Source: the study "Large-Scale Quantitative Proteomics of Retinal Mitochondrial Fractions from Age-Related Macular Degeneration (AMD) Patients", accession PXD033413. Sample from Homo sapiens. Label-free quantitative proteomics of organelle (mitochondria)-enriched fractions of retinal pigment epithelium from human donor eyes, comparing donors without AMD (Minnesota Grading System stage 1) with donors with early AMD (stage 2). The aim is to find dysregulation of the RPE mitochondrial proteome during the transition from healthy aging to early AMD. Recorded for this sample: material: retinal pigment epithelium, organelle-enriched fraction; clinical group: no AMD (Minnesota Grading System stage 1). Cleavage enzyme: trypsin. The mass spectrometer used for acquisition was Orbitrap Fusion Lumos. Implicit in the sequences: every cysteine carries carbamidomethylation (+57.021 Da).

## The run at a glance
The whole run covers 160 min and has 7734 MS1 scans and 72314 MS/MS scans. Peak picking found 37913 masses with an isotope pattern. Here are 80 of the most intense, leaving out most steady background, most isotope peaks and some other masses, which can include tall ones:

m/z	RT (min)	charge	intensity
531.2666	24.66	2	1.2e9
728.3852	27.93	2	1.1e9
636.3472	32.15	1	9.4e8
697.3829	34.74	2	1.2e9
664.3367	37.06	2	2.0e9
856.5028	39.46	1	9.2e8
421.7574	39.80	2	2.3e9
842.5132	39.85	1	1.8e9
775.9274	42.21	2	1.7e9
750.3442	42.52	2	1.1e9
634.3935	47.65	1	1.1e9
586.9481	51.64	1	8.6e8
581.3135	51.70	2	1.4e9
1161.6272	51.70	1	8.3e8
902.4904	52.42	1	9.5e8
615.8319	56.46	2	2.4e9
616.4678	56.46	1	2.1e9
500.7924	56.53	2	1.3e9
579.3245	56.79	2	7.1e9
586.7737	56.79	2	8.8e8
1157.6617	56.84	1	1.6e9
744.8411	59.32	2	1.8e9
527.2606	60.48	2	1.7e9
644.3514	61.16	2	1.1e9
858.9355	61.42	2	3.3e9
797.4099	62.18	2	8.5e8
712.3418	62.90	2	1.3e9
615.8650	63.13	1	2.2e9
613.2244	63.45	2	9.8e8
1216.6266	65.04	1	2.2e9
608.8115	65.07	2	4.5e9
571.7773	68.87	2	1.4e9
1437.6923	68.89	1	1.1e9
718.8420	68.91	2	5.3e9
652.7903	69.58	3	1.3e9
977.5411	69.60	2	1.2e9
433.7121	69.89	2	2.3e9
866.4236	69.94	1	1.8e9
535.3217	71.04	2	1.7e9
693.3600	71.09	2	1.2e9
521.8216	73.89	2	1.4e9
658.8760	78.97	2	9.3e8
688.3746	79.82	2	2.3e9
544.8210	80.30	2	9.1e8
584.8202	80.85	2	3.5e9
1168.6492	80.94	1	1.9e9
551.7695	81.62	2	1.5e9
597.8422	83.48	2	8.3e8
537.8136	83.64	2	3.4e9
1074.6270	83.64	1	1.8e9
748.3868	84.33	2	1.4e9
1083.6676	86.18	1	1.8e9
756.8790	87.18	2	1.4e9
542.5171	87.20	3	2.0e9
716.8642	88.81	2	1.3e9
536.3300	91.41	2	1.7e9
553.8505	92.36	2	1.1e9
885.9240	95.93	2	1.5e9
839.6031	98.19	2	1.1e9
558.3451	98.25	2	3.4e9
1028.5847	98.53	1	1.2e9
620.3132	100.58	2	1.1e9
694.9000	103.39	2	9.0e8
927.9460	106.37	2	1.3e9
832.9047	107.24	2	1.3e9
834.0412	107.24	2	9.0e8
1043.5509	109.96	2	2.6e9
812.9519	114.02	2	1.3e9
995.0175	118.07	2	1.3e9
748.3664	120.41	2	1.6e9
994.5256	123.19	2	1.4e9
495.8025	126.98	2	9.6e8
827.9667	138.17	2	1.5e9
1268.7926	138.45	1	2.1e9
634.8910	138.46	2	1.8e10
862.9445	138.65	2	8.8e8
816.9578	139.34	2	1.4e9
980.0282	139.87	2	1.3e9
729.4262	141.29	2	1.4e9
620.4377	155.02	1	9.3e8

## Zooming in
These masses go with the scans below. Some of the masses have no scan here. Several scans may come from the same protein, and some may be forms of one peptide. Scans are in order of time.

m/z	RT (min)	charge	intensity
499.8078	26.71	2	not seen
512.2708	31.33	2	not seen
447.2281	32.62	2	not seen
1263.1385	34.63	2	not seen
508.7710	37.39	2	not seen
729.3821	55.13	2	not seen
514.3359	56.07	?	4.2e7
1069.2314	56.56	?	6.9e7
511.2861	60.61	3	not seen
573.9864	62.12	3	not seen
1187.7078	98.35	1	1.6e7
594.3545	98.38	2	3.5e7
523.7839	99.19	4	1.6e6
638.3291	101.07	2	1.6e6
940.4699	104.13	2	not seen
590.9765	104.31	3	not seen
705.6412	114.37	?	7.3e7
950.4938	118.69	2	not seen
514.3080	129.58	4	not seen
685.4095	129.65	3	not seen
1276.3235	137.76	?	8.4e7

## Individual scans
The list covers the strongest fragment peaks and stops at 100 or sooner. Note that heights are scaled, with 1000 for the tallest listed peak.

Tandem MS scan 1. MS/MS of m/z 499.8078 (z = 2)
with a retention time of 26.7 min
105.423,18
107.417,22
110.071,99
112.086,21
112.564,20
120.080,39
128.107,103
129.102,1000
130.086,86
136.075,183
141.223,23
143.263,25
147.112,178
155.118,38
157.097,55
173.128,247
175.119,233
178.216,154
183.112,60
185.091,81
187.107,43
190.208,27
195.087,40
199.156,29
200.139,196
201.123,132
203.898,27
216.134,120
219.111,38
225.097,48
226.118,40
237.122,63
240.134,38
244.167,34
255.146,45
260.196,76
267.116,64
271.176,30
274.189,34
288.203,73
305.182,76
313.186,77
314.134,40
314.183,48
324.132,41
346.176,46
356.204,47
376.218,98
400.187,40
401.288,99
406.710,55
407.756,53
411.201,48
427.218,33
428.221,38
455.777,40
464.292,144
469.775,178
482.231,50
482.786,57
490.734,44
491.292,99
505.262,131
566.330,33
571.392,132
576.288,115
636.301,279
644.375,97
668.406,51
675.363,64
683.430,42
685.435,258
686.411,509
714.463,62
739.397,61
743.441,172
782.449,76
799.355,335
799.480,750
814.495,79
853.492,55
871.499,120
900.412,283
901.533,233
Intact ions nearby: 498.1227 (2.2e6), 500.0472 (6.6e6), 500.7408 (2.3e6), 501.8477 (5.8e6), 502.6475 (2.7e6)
Sequence: AKNNAVLLR (prob. 0.99)
Protein: Enoyl-CoA delta isomerase 2 (ECI2, O75521)
Fragment assignments: 112.086: imm. R-NH3, 175.119: y1+, 183.112: b2-NH3+, 200.139: b2+, 271.176: y2-NH3+, 288.203: y2+, 314.183: b3+, 356.204: b7++, 401.288: y3+, 411.201: b4-NH3+, 428.221: b4+, 455.777: y8-NH3++, 464.292: y8++, 482.231: b5-NH3+, 491.292: precursor-NH3++, 571.392: y5+, 668.406: y6-NH3+, 685.435: y6+, 782.449: y7-NH3+, 799.480: y7+
Another precursor seems to contribute: VTYMEASAK (2+), giving 147.112: y1+, 201.123: b2+, 305.182: y3+, 376.218: y4+, 505.262: y5+, 636.301: y6+, 900.412: y8+

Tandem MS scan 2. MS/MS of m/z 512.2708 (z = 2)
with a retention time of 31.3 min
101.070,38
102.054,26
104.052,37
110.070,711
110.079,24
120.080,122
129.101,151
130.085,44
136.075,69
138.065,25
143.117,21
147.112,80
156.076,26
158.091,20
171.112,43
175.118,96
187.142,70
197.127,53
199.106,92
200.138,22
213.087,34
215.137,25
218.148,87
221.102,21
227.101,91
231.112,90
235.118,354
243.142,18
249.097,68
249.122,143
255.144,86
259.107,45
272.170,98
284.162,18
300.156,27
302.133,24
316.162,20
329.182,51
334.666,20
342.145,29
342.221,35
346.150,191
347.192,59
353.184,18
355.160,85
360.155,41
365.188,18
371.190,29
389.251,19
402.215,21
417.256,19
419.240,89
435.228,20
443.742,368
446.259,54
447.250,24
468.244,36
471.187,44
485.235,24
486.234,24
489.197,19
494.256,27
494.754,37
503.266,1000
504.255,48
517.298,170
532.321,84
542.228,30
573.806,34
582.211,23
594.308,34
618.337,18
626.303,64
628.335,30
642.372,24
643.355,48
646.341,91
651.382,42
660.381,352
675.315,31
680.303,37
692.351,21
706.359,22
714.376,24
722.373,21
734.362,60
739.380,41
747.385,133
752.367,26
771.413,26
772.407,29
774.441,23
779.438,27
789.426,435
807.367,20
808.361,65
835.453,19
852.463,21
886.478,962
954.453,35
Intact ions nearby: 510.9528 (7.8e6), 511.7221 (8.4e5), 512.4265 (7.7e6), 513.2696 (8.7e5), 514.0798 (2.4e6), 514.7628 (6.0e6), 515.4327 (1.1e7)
Sequence: HPEQIFPR (prob. 0.99)
Protein: Small ribosomal subunit protein uS9m (MRPS9, P82933)
Fragment assignments: 101.070: imm. Q, 102.054: imm. E, 110.070: imm. H, 120.080: imm. F, 158.091: y1-NH3+, 175.118: y1+, 199.106: int(PE-CO), 227.101: int(PE), 235.118: b2+, 255.144: y2-NH3+, 272.170: y2+, 346.150: b3-H2O+, 355.160: int(PEQ), 371.190: int(EQI), 402.215: y3-NH3+, 419.240: y3+, 435.228: y7-NH3++, 443.742: y7++, 468.244: int(PEQI), 503.266: precursor-H2O++, 532.321: y4+, 643.355: y5-NH3+, 660.381: y5+, 734.362: b6-H2O+, 752.367: b6+, 771.413: y6-H2O+, 772.407: y6-NH3+, 789.426: y6+, 886.478: y7+
Another precursor seems to contribute: EFTEAVEAK (2+), giving 147.112: y1+, 218.148: y2+, 347.192: y3+, 446.259: y4+, 517.298: y5+, 646.341: y6+, 747.385: y7+

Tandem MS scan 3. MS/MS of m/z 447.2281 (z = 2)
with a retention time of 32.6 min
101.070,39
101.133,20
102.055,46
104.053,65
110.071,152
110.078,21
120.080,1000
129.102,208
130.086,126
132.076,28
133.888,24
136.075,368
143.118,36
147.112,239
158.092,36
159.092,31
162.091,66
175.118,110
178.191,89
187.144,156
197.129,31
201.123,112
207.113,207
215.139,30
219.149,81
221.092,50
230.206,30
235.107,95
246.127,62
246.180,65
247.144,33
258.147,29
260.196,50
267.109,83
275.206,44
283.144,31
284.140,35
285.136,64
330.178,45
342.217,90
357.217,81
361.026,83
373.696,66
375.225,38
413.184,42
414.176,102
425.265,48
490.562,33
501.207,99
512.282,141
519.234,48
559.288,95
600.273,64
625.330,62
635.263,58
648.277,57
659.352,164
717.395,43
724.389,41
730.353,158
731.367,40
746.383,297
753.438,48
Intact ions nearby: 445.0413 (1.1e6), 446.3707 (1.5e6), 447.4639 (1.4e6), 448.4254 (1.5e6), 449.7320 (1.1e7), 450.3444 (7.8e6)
Sequence: FSFHEVK (prob. 0.99)
Protein: Rho-related BTB domain-containing protein 3 (RHOBTB3, O94955)
Fragment assignments: 102.055: imm. E, 110.071: imm. H, 120.080: imm. F, 129.102: y1-H2O+, 130.086: y1-NH3+, 147.112: y1+, 207.113: a2+, 235.107: b2+, 246.180: y2+, 267.109: int(HE), 285.136: int(FH), 330.178: y5++, 357.217: y3-H2O+, 373.696: y6++, 375.225: y3+, 414.176: int(FHE), 501.207: int(SFHE), 512.282: y4+, 519.234: b4+, 648.277: b5+, 659.352: y5+, 746.383: y6+

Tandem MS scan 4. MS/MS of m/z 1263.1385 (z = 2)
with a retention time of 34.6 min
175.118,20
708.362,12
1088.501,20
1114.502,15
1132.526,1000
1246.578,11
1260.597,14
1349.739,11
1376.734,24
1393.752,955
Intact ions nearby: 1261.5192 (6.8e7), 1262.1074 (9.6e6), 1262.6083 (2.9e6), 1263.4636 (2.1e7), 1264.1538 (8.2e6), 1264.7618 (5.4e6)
Sequence: PSSCLASRCLPGEQILAWAPGVR (prob. 0.60); or another sequence or form (prob. 0.40)
Protein: Myotubularin-related protein 11 (MTMR11, A4FU01), if the peptide is right
Fragment assignments: 175.118: y1+, 1114.502: b10-H2O+, 1132.526: b10+, 1376.734: y13-NH3+, 1393.752: y13+

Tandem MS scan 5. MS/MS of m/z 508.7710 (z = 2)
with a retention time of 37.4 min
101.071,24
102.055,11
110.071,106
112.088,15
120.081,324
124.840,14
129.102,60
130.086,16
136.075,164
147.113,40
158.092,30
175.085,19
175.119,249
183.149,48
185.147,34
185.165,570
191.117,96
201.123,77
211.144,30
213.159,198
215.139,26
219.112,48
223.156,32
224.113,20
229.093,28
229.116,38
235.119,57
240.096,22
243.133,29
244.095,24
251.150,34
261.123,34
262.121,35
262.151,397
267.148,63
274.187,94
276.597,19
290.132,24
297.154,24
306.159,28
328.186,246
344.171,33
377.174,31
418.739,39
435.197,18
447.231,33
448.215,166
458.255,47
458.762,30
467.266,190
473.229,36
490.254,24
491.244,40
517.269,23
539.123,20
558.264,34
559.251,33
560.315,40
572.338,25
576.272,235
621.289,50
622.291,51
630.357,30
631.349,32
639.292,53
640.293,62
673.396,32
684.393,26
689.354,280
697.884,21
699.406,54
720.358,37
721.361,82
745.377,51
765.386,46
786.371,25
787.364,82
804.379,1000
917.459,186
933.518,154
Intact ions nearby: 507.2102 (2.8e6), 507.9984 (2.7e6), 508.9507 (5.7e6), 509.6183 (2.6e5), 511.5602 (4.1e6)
Sequence: VLDLQADSR (prob. 0.99)
Protein: Endoplasmic reticulum transmembrane helix translocase (ATP13A1, Q9HD20)
Fragment assignments: 101.071: imm. Q, 112.088: imm. R-NH3, 158.092: y1-NH3+, 175.119: y1+, 185.165: a2+, 201.123: int(LD-CO), 213.159: b2+, 229.116: int(LD), 262.151: y2+, 328.186: b3+, 377.174: y3+, 448.215: y4+, 558.264: y5-H2O+, 559.251: y5-NH3+, 576.272: y5+, 689.354: y6+, 786.371: y7-H2O+, 787.364: y7-NH3+, 804.379: y7+, 917.459: y8+

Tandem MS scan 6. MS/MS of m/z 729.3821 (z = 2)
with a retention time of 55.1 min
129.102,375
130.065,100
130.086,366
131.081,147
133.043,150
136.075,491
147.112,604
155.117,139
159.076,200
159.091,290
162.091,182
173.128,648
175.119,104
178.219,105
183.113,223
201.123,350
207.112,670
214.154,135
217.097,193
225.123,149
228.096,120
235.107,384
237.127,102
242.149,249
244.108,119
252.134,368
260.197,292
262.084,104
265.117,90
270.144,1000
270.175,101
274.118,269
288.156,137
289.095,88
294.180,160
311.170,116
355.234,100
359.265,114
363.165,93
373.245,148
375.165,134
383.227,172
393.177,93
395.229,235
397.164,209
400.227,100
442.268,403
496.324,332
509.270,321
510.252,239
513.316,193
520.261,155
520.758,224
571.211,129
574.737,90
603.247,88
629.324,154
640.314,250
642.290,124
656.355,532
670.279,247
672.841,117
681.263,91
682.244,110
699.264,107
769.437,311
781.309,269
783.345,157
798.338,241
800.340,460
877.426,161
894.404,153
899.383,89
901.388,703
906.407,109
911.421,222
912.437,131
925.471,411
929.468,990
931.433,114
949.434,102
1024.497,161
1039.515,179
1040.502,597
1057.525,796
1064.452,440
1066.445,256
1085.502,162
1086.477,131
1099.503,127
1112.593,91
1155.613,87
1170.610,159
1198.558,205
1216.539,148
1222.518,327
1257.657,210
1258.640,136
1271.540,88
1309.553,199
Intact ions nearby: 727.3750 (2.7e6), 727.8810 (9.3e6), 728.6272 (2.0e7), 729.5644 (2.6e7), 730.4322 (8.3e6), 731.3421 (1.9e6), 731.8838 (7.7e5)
Sequence: LSSIQCICHVIK (prob. 0.99)
Protein: Endoplasmic reticulum transmembrane helix translocase (ATP13A1, Q9HD20)
Fragment assignments: 129.102: y1-H2O+, 130.086: y1-NH3+, 133.043: imm. C(cam), 147.112: y1+, 173.128: a2+, 183.113: b2-H2O+, 201.123: b2+, 260.197: y2+, 270.144: b3-H2O+, 288.156: b3+, 359.265: y3+, 383.227: b4-H2O+, 397.164: int(CHV), 496.324: y4+, 510.252: int(ICHV), 520.758: y8-NH3++, 571.211: int(CICH), 629.324: y10++, 656.355: y5+, 672.841: y11++, 769.437: y6+, 912.437: y7-NH3+, 929.468: y7+, 1040.502: y8-NH3+, 1057.525: y8+, 1099.503: b9+, 1170.610: y9+, 1198.558: b10+
Another precursor seems to contribute: FSGTYTCMNTFK (2+), giving 235.107: b2+, 294.180: y2+, 393.177: b4+, 395.229: y3+, 509.270: y4+, 640.314: y5+, 800.340: y6+, 901.388: y7+, 1064.452: y8+, 1222.518: y10+, 1309.553: y11+

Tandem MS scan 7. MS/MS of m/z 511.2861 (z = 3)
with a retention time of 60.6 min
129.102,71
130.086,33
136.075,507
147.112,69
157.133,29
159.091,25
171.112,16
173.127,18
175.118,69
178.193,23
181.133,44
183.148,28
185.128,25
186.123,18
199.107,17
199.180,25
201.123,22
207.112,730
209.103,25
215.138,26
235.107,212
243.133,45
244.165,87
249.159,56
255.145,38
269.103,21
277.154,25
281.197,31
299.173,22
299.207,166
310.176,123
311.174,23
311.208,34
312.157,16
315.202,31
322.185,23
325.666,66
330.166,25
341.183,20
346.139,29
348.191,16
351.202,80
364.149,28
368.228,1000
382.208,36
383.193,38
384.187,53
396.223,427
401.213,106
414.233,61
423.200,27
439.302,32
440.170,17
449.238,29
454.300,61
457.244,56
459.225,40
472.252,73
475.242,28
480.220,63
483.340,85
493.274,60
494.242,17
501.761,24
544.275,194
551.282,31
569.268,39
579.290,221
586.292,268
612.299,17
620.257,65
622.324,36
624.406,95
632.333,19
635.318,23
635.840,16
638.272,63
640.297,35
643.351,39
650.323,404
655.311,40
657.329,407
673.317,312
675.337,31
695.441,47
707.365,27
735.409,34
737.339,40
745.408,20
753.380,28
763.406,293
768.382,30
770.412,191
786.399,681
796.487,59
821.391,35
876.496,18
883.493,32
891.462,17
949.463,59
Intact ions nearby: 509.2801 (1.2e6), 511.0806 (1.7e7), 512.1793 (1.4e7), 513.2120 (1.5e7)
Sequence: unassigned
Part of the spectrum fits: HADVGVALLANAPER (3+), giving 175.118: y1+, 209.103: b2+, 401.213: y3+, 423.200: b4+, 472.252: y4+, 480.220: b5+, 579.290: b6+, 586.292: y5+, 650.323: b7+, 657.329: y6+, 763.406: b8+, 770.412: y7+, 876.496: b9+

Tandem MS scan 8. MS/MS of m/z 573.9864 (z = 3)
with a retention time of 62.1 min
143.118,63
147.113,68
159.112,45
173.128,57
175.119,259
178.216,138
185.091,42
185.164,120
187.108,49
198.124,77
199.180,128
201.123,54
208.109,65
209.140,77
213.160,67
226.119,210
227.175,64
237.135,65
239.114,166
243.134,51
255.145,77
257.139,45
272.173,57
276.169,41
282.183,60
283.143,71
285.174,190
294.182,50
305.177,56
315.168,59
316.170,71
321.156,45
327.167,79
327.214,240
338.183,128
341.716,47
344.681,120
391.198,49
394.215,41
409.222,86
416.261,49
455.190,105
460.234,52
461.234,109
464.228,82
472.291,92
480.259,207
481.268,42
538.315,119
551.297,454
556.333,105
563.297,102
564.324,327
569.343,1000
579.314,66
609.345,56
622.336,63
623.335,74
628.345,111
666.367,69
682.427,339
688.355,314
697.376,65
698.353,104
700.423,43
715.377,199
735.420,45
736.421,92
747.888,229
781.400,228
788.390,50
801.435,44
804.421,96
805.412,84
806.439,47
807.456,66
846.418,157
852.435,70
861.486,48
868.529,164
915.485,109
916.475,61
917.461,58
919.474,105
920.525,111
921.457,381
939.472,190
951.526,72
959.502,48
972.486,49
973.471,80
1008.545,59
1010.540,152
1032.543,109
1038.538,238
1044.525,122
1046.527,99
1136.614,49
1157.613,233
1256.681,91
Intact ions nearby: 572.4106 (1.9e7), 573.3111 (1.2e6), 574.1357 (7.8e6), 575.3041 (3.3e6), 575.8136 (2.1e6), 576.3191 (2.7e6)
Sequence: RAVPGGAGDASVLPSLPR (prob. 0.99)
Protein: Regulator of microtubule dynamics protein 3 (RMDN3, Q96TC7)
Fragment assignments: 175.119: y1+, 255.145: y2-NH3+, 272.173: y2+, 276.169: y5-H2O++, 283.143: int(PGGA), 285.174: y5++, 305.177: b7++, 327.214: b3+, 341.716: y6++, 391.198: b9++, 455.190: int(PGGAGD), 461.234: b11-H2O++, 472.291: y4+, 538.315: b6+, 569.343: y5+, 609.345: b7+, 666.367: b8+, 682.427: y6+, 697.376: y15++, 781.400: b9+, 852.435: b10+, 868.529: y8+, 921.457: b11-H2O+, 939.472: b11+, 1010.540: a12+, 1038.538: b12+

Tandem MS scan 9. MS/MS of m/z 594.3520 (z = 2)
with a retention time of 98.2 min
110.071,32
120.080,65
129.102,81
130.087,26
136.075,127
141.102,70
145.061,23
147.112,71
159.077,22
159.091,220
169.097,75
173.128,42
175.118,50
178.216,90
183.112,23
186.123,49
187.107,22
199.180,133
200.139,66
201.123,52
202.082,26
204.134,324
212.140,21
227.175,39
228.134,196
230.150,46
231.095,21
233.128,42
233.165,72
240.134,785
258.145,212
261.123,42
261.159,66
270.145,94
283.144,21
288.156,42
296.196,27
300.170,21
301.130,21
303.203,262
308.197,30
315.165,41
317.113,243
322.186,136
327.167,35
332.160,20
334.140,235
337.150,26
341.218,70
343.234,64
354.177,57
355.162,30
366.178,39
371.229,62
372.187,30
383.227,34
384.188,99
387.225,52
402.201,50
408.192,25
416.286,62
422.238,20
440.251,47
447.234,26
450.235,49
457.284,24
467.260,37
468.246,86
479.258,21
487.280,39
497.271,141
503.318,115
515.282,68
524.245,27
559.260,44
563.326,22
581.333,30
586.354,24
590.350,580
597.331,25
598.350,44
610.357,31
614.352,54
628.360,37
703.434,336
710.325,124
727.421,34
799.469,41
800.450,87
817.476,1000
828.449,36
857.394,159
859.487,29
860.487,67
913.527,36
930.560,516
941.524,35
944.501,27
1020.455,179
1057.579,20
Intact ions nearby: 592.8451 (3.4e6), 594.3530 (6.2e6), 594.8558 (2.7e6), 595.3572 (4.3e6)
Sequence: GSIINISSIVGK (prob. 0.99)
Protein: (3R)-3-hydroxyacyl-CoA dehydrogenase (HSD17B8, Q92506)
Fragment assignments: 129.102: y1-H2O+, 130.087: y1-NH3+, 145.061: b2+, 147.112: y1+, 173.128: int(SI-CO), 183.112: int(SI-H2O), 186.123: y2-H2O+, 187.107: y2-NH3+, 199.180: int(II-CO), 200.139: int(IN-CO), 201.123: int(SI), 204.134: y2+, 227.175: int(II), 228.134: int(IN), 230.150: a3+, 240.134: b3-H2O+, 258.145: b3+, 270.145: int(ISS-H2O), 288.156: int(ISS), 303.203: y3+, 315.165: int(NIS), 341.218: int(IIN), 343.234: a4+, 371.229: b4+, 387.225: int(SSIV), 402.201: int(NISS), 416.286: y4+, 467.260: b5-H2O+, 468.246: b5-NH3+, 503.318: y5+, 581.333: b6-NH3+, 590.350: y6+, 598.350: b6+, 703.434: y7+, 799.469: y8-H2O+, 800.450: y8-NH3+, 817.476: y8+, 913.527: y9-NH3+, 930.560: y9+

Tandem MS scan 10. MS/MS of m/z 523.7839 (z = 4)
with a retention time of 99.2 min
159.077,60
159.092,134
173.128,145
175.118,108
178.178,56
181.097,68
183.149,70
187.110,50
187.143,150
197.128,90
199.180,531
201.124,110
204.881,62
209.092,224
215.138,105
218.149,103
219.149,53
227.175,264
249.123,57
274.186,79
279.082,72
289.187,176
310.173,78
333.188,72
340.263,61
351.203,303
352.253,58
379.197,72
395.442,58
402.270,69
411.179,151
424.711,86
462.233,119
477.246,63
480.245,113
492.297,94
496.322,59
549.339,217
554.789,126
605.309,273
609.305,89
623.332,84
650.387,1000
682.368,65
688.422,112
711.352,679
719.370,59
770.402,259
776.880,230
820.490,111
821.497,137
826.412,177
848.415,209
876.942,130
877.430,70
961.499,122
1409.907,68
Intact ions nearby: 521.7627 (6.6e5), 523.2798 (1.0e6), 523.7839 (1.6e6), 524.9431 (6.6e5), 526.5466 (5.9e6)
Sequence: IILTVDDITFLHPHGGTSR (prob. 0.99)
Protein: Retinal guanylyl cyclase 1 (GUCY2D, Q02846)
Fragment assignments: 175.118: y1+, 199.180: a2+, 227.175: b2+, 340.263: b3+, 424.711: y8++, 477.246: y5+, 554.789: y10++, 605.309: y11++, 711.352: y7+, 719.370: y13++, 776.880: y14++, 826.412: y15++, 848.415: y8+, 876.942: y16++, 961.499: y9+

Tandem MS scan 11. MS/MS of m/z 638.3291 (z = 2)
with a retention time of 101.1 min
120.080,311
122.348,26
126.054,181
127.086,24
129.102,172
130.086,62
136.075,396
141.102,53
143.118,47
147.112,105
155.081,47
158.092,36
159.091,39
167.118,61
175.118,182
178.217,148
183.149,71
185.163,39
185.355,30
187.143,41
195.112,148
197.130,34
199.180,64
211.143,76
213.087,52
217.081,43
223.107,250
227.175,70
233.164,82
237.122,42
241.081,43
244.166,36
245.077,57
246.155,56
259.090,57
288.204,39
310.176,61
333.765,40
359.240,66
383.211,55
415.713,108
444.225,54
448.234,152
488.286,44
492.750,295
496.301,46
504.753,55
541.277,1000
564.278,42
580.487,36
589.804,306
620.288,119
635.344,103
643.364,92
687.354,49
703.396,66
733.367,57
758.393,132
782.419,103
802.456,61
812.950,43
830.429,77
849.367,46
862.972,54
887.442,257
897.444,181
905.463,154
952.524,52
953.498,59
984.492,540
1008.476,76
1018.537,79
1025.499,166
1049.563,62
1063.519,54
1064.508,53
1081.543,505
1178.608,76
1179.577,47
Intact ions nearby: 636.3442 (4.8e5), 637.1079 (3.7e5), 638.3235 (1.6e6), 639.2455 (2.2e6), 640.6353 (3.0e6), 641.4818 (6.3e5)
Sequence: PPPPGPLGDCLR (prob. 0.99)
Protein: Transmembrane protein 120A (TMEM120A, Q9BXJ8)
Fragment assignments: 127.086: int(PG-CO), 155.081: int(PG), 158.092: y1-NH3+, 167.118: a2+, 175.118: y1+, 183.149: int(PL-CO), 195.112: b2+, 211.143: int(PL), 288.204: y2+, 415.713: y7++, 444.225: y8++, 448.234: y3+, 492.750: y9++, 541.277: y10++, 589.804: y11++, 620.288: y5+, 733.367: y6+, 887.442: y8+, 984.492: y9+, 1081.543: y10+, 1178.608: y11+

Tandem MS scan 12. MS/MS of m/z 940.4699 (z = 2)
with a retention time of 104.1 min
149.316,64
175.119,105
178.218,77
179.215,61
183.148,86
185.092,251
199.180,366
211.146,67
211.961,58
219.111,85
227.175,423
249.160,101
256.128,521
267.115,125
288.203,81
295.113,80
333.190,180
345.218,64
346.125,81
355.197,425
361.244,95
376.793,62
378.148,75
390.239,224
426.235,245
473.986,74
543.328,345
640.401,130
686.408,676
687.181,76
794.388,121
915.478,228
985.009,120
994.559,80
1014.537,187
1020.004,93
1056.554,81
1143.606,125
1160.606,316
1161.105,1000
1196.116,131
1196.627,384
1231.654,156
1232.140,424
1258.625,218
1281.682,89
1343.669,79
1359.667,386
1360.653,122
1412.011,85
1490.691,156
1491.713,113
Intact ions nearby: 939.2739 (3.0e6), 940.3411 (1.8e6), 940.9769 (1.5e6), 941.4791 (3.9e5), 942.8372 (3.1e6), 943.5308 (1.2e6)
Sequence: ILYMTDEVNDPS[Formyl]LTIK (prob. 0.85); or another sequence or form (prob. 0.15)
Protein: Cytochrome c oxidase subunit 2 (MT-CO2, P00403)
Fragment assignments: 199.180: a2+, 227.175: b2+, 346.125: int(TDE), 361.244: y3+, 390.239: b3+, 686.408: y6+, 915.478: y8+, 1014.537: y9+, 1258.625: y11+, 1359.667: y12+, 1490.691: y13+

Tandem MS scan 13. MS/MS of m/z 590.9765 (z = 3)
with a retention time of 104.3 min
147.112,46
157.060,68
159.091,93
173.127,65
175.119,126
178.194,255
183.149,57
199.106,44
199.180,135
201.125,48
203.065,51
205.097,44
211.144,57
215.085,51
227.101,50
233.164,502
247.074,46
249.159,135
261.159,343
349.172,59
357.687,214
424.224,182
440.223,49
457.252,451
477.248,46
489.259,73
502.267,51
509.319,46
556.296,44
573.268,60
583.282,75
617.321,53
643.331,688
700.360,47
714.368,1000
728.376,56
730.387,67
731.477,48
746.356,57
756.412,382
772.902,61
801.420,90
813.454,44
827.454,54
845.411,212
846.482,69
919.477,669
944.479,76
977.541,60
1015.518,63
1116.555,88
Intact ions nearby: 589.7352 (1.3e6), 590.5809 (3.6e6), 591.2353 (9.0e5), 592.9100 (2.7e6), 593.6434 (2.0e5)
Sequence: LIEAVETAVMPQWQR (prob. 0.99)
Protein: Alanine--tRNA ligase, mitochondrial (AARS2, Q5JTZ9)
Fragment assignments: 159.091: imm. W, 175.119: y1+, 199.180: a2+, 349.172: y5-NH3++, 357.687: y5++, 489.259: y3+, 617.321: y4+, 714.368: y5+, 756.412: b7+, 827.454: b8+, 845.411: y6+, 944.479: y7+, 1015.518: y8+, 1116.555: y9+

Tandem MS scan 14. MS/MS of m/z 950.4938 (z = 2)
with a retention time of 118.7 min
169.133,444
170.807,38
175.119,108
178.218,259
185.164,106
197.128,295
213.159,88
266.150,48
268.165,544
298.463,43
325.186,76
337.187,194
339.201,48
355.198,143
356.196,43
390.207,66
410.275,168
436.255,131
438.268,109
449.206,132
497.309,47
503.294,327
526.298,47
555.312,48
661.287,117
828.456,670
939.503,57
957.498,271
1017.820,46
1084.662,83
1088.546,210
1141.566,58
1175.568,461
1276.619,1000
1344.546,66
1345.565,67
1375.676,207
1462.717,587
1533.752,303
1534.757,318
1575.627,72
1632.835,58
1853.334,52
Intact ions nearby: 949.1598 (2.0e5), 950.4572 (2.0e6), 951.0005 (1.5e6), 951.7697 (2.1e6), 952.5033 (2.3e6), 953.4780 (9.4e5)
Sequence: GLPVASVTSMEPLDLSGAR (prob. 0.99)
Protein: Retinal guanylyl cyclase 1 (GUCY2D, Q02846)
Fragment assignments: 169.133: int(PV-CO), 175.119: y1+, 197.128: int(PV), 268.165: b3+, 355.198: int(PVAS), 390.207: y4+, 410.275: a5+, 438.268: b5+, 503.294: y5+, 555.312: int(PVASVT), 828.456: y8+, 957.498: y9+, 1088.546: y10+, 1175.568: y11+, 1276.619: y12+, 1375.676: y13+, 1462.717: y14+, 1533.752: y15+, 1534.757: y15+ M+1, 1632.835: y16+

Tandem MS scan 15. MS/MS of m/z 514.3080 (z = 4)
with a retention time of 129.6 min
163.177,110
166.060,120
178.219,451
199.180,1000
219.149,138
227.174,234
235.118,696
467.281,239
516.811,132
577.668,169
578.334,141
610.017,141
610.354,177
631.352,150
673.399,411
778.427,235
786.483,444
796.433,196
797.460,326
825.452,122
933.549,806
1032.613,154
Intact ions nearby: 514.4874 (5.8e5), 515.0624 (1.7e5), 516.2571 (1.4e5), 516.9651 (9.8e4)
Sequence: LIPHTVLTFVFLEQLRK (prob. 0.90)
Protein: Mitochondrial dicarboxylate carrier (SLC25A10, Q9UBX3)
Fragment assignments: 199.180: a2+, 227.174: b2+, 235.118: int(PH), 467.281: y7++, 516.811: y8++, 577.668: y14+++, 610.017: y15+++, 610.354: y15+++ M+1, 673.399: y5+, 786.483: y6+, 797.460: y13++, 933.549: y7+, 1032.613: y8+

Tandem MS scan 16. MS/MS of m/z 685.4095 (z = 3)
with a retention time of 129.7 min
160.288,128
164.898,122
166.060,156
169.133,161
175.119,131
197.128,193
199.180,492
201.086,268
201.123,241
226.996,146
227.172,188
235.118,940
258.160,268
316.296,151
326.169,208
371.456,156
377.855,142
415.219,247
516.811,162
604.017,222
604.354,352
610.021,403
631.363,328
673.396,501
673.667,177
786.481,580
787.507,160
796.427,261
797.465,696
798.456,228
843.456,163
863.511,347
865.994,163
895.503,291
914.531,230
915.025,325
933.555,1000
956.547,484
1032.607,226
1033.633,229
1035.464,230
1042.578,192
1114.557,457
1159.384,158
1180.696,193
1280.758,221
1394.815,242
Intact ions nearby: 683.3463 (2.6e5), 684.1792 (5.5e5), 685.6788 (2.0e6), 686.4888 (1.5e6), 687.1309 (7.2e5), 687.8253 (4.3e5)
Same neutral mass as scan 15, in a different charge state and at about the same time. The peaks in common include scan 15's b2+, y5+, y6+, y7+, y8+, y8++, y13++ and y15+++.
Sequence: LIPHTVLTFVFLEQLRK (prob. 0.99)
Protein: Mitochondrial dicarboxylate carrier (SLC25A10, Q9UBX3)
Fragment assignments: 199.180: a2+, 227.172: b2+, 516.811: y8++, 610.021: y15+++, 673.396: y5+, 786.481: y6+, 797.465: y13++, 865.994: y14++, 914.531: y15++, 915.025: y15++ M+1, 933.555: y7+, 1032.607: y8+, 1280.758: y10+

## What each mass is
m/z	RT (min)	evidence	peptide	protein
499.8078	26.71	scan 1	AKNNAVLLR	ECI2
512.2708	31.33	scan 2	HPEQIFPR	MRPS9
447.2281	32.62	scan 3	FSFHEVK	RHOBTB3
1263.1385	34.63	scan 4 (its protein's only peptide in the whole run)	PSSCLASRCLPGEQILAWAPGVR (uncertain)	MTMR11, if the peptide is right (rests on one peptide)
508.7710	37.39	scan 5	VLDLQADSR	ATP13A1
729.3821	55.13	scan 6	LSSIQCICHVIK	ATP13A1
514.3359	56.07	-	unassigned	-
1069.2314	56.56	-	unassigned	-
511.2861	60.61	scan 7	unassigned	-
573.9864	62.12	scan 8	RAVPGGAGDASVLPSLPR	RMDN3
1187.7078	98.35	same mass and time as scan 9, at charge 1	GSIINISSIVGK	HSD17B8
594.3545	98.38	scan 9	GSIINISSIVGK	HSD17B8
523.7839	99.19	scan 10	IILTVDDITFLHPHGGTSR	GUCY2D
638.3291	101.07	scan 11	PPPPGPLGDCLR	TMEM120A
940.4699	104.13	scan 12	ILYMTDEVNDPS[Formyl]LTIK	MT-CO2
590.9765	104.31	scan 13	LIEAVETAVMPQWQR	AARS2
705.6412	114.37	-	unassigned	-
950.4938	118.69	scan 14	GLPVASVTSMEPLDLSGAR	GUCY2D
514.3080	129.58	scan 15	LIPHTVLTFVFLEQLRK	SLC25A10
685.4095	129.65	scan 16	LIPHTVLTFVFLEQLRK	SLC25A10
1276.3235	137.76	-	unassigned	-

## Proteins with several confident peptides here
- Scans 5 and 6: 2 peptides of Endoplasmic reticulum transmembrane helix translocase (ATP13A1, Q9HD20). These scans cover residues 372-380 and 964-975 of its 1204 residues.
- Scans 10 and 14: 2 peptides of Retinal guanylyl cyclase 1 (GUCY2D, Q02846). These scans cover residues 209-227 and 503-521 of its 1103 residues.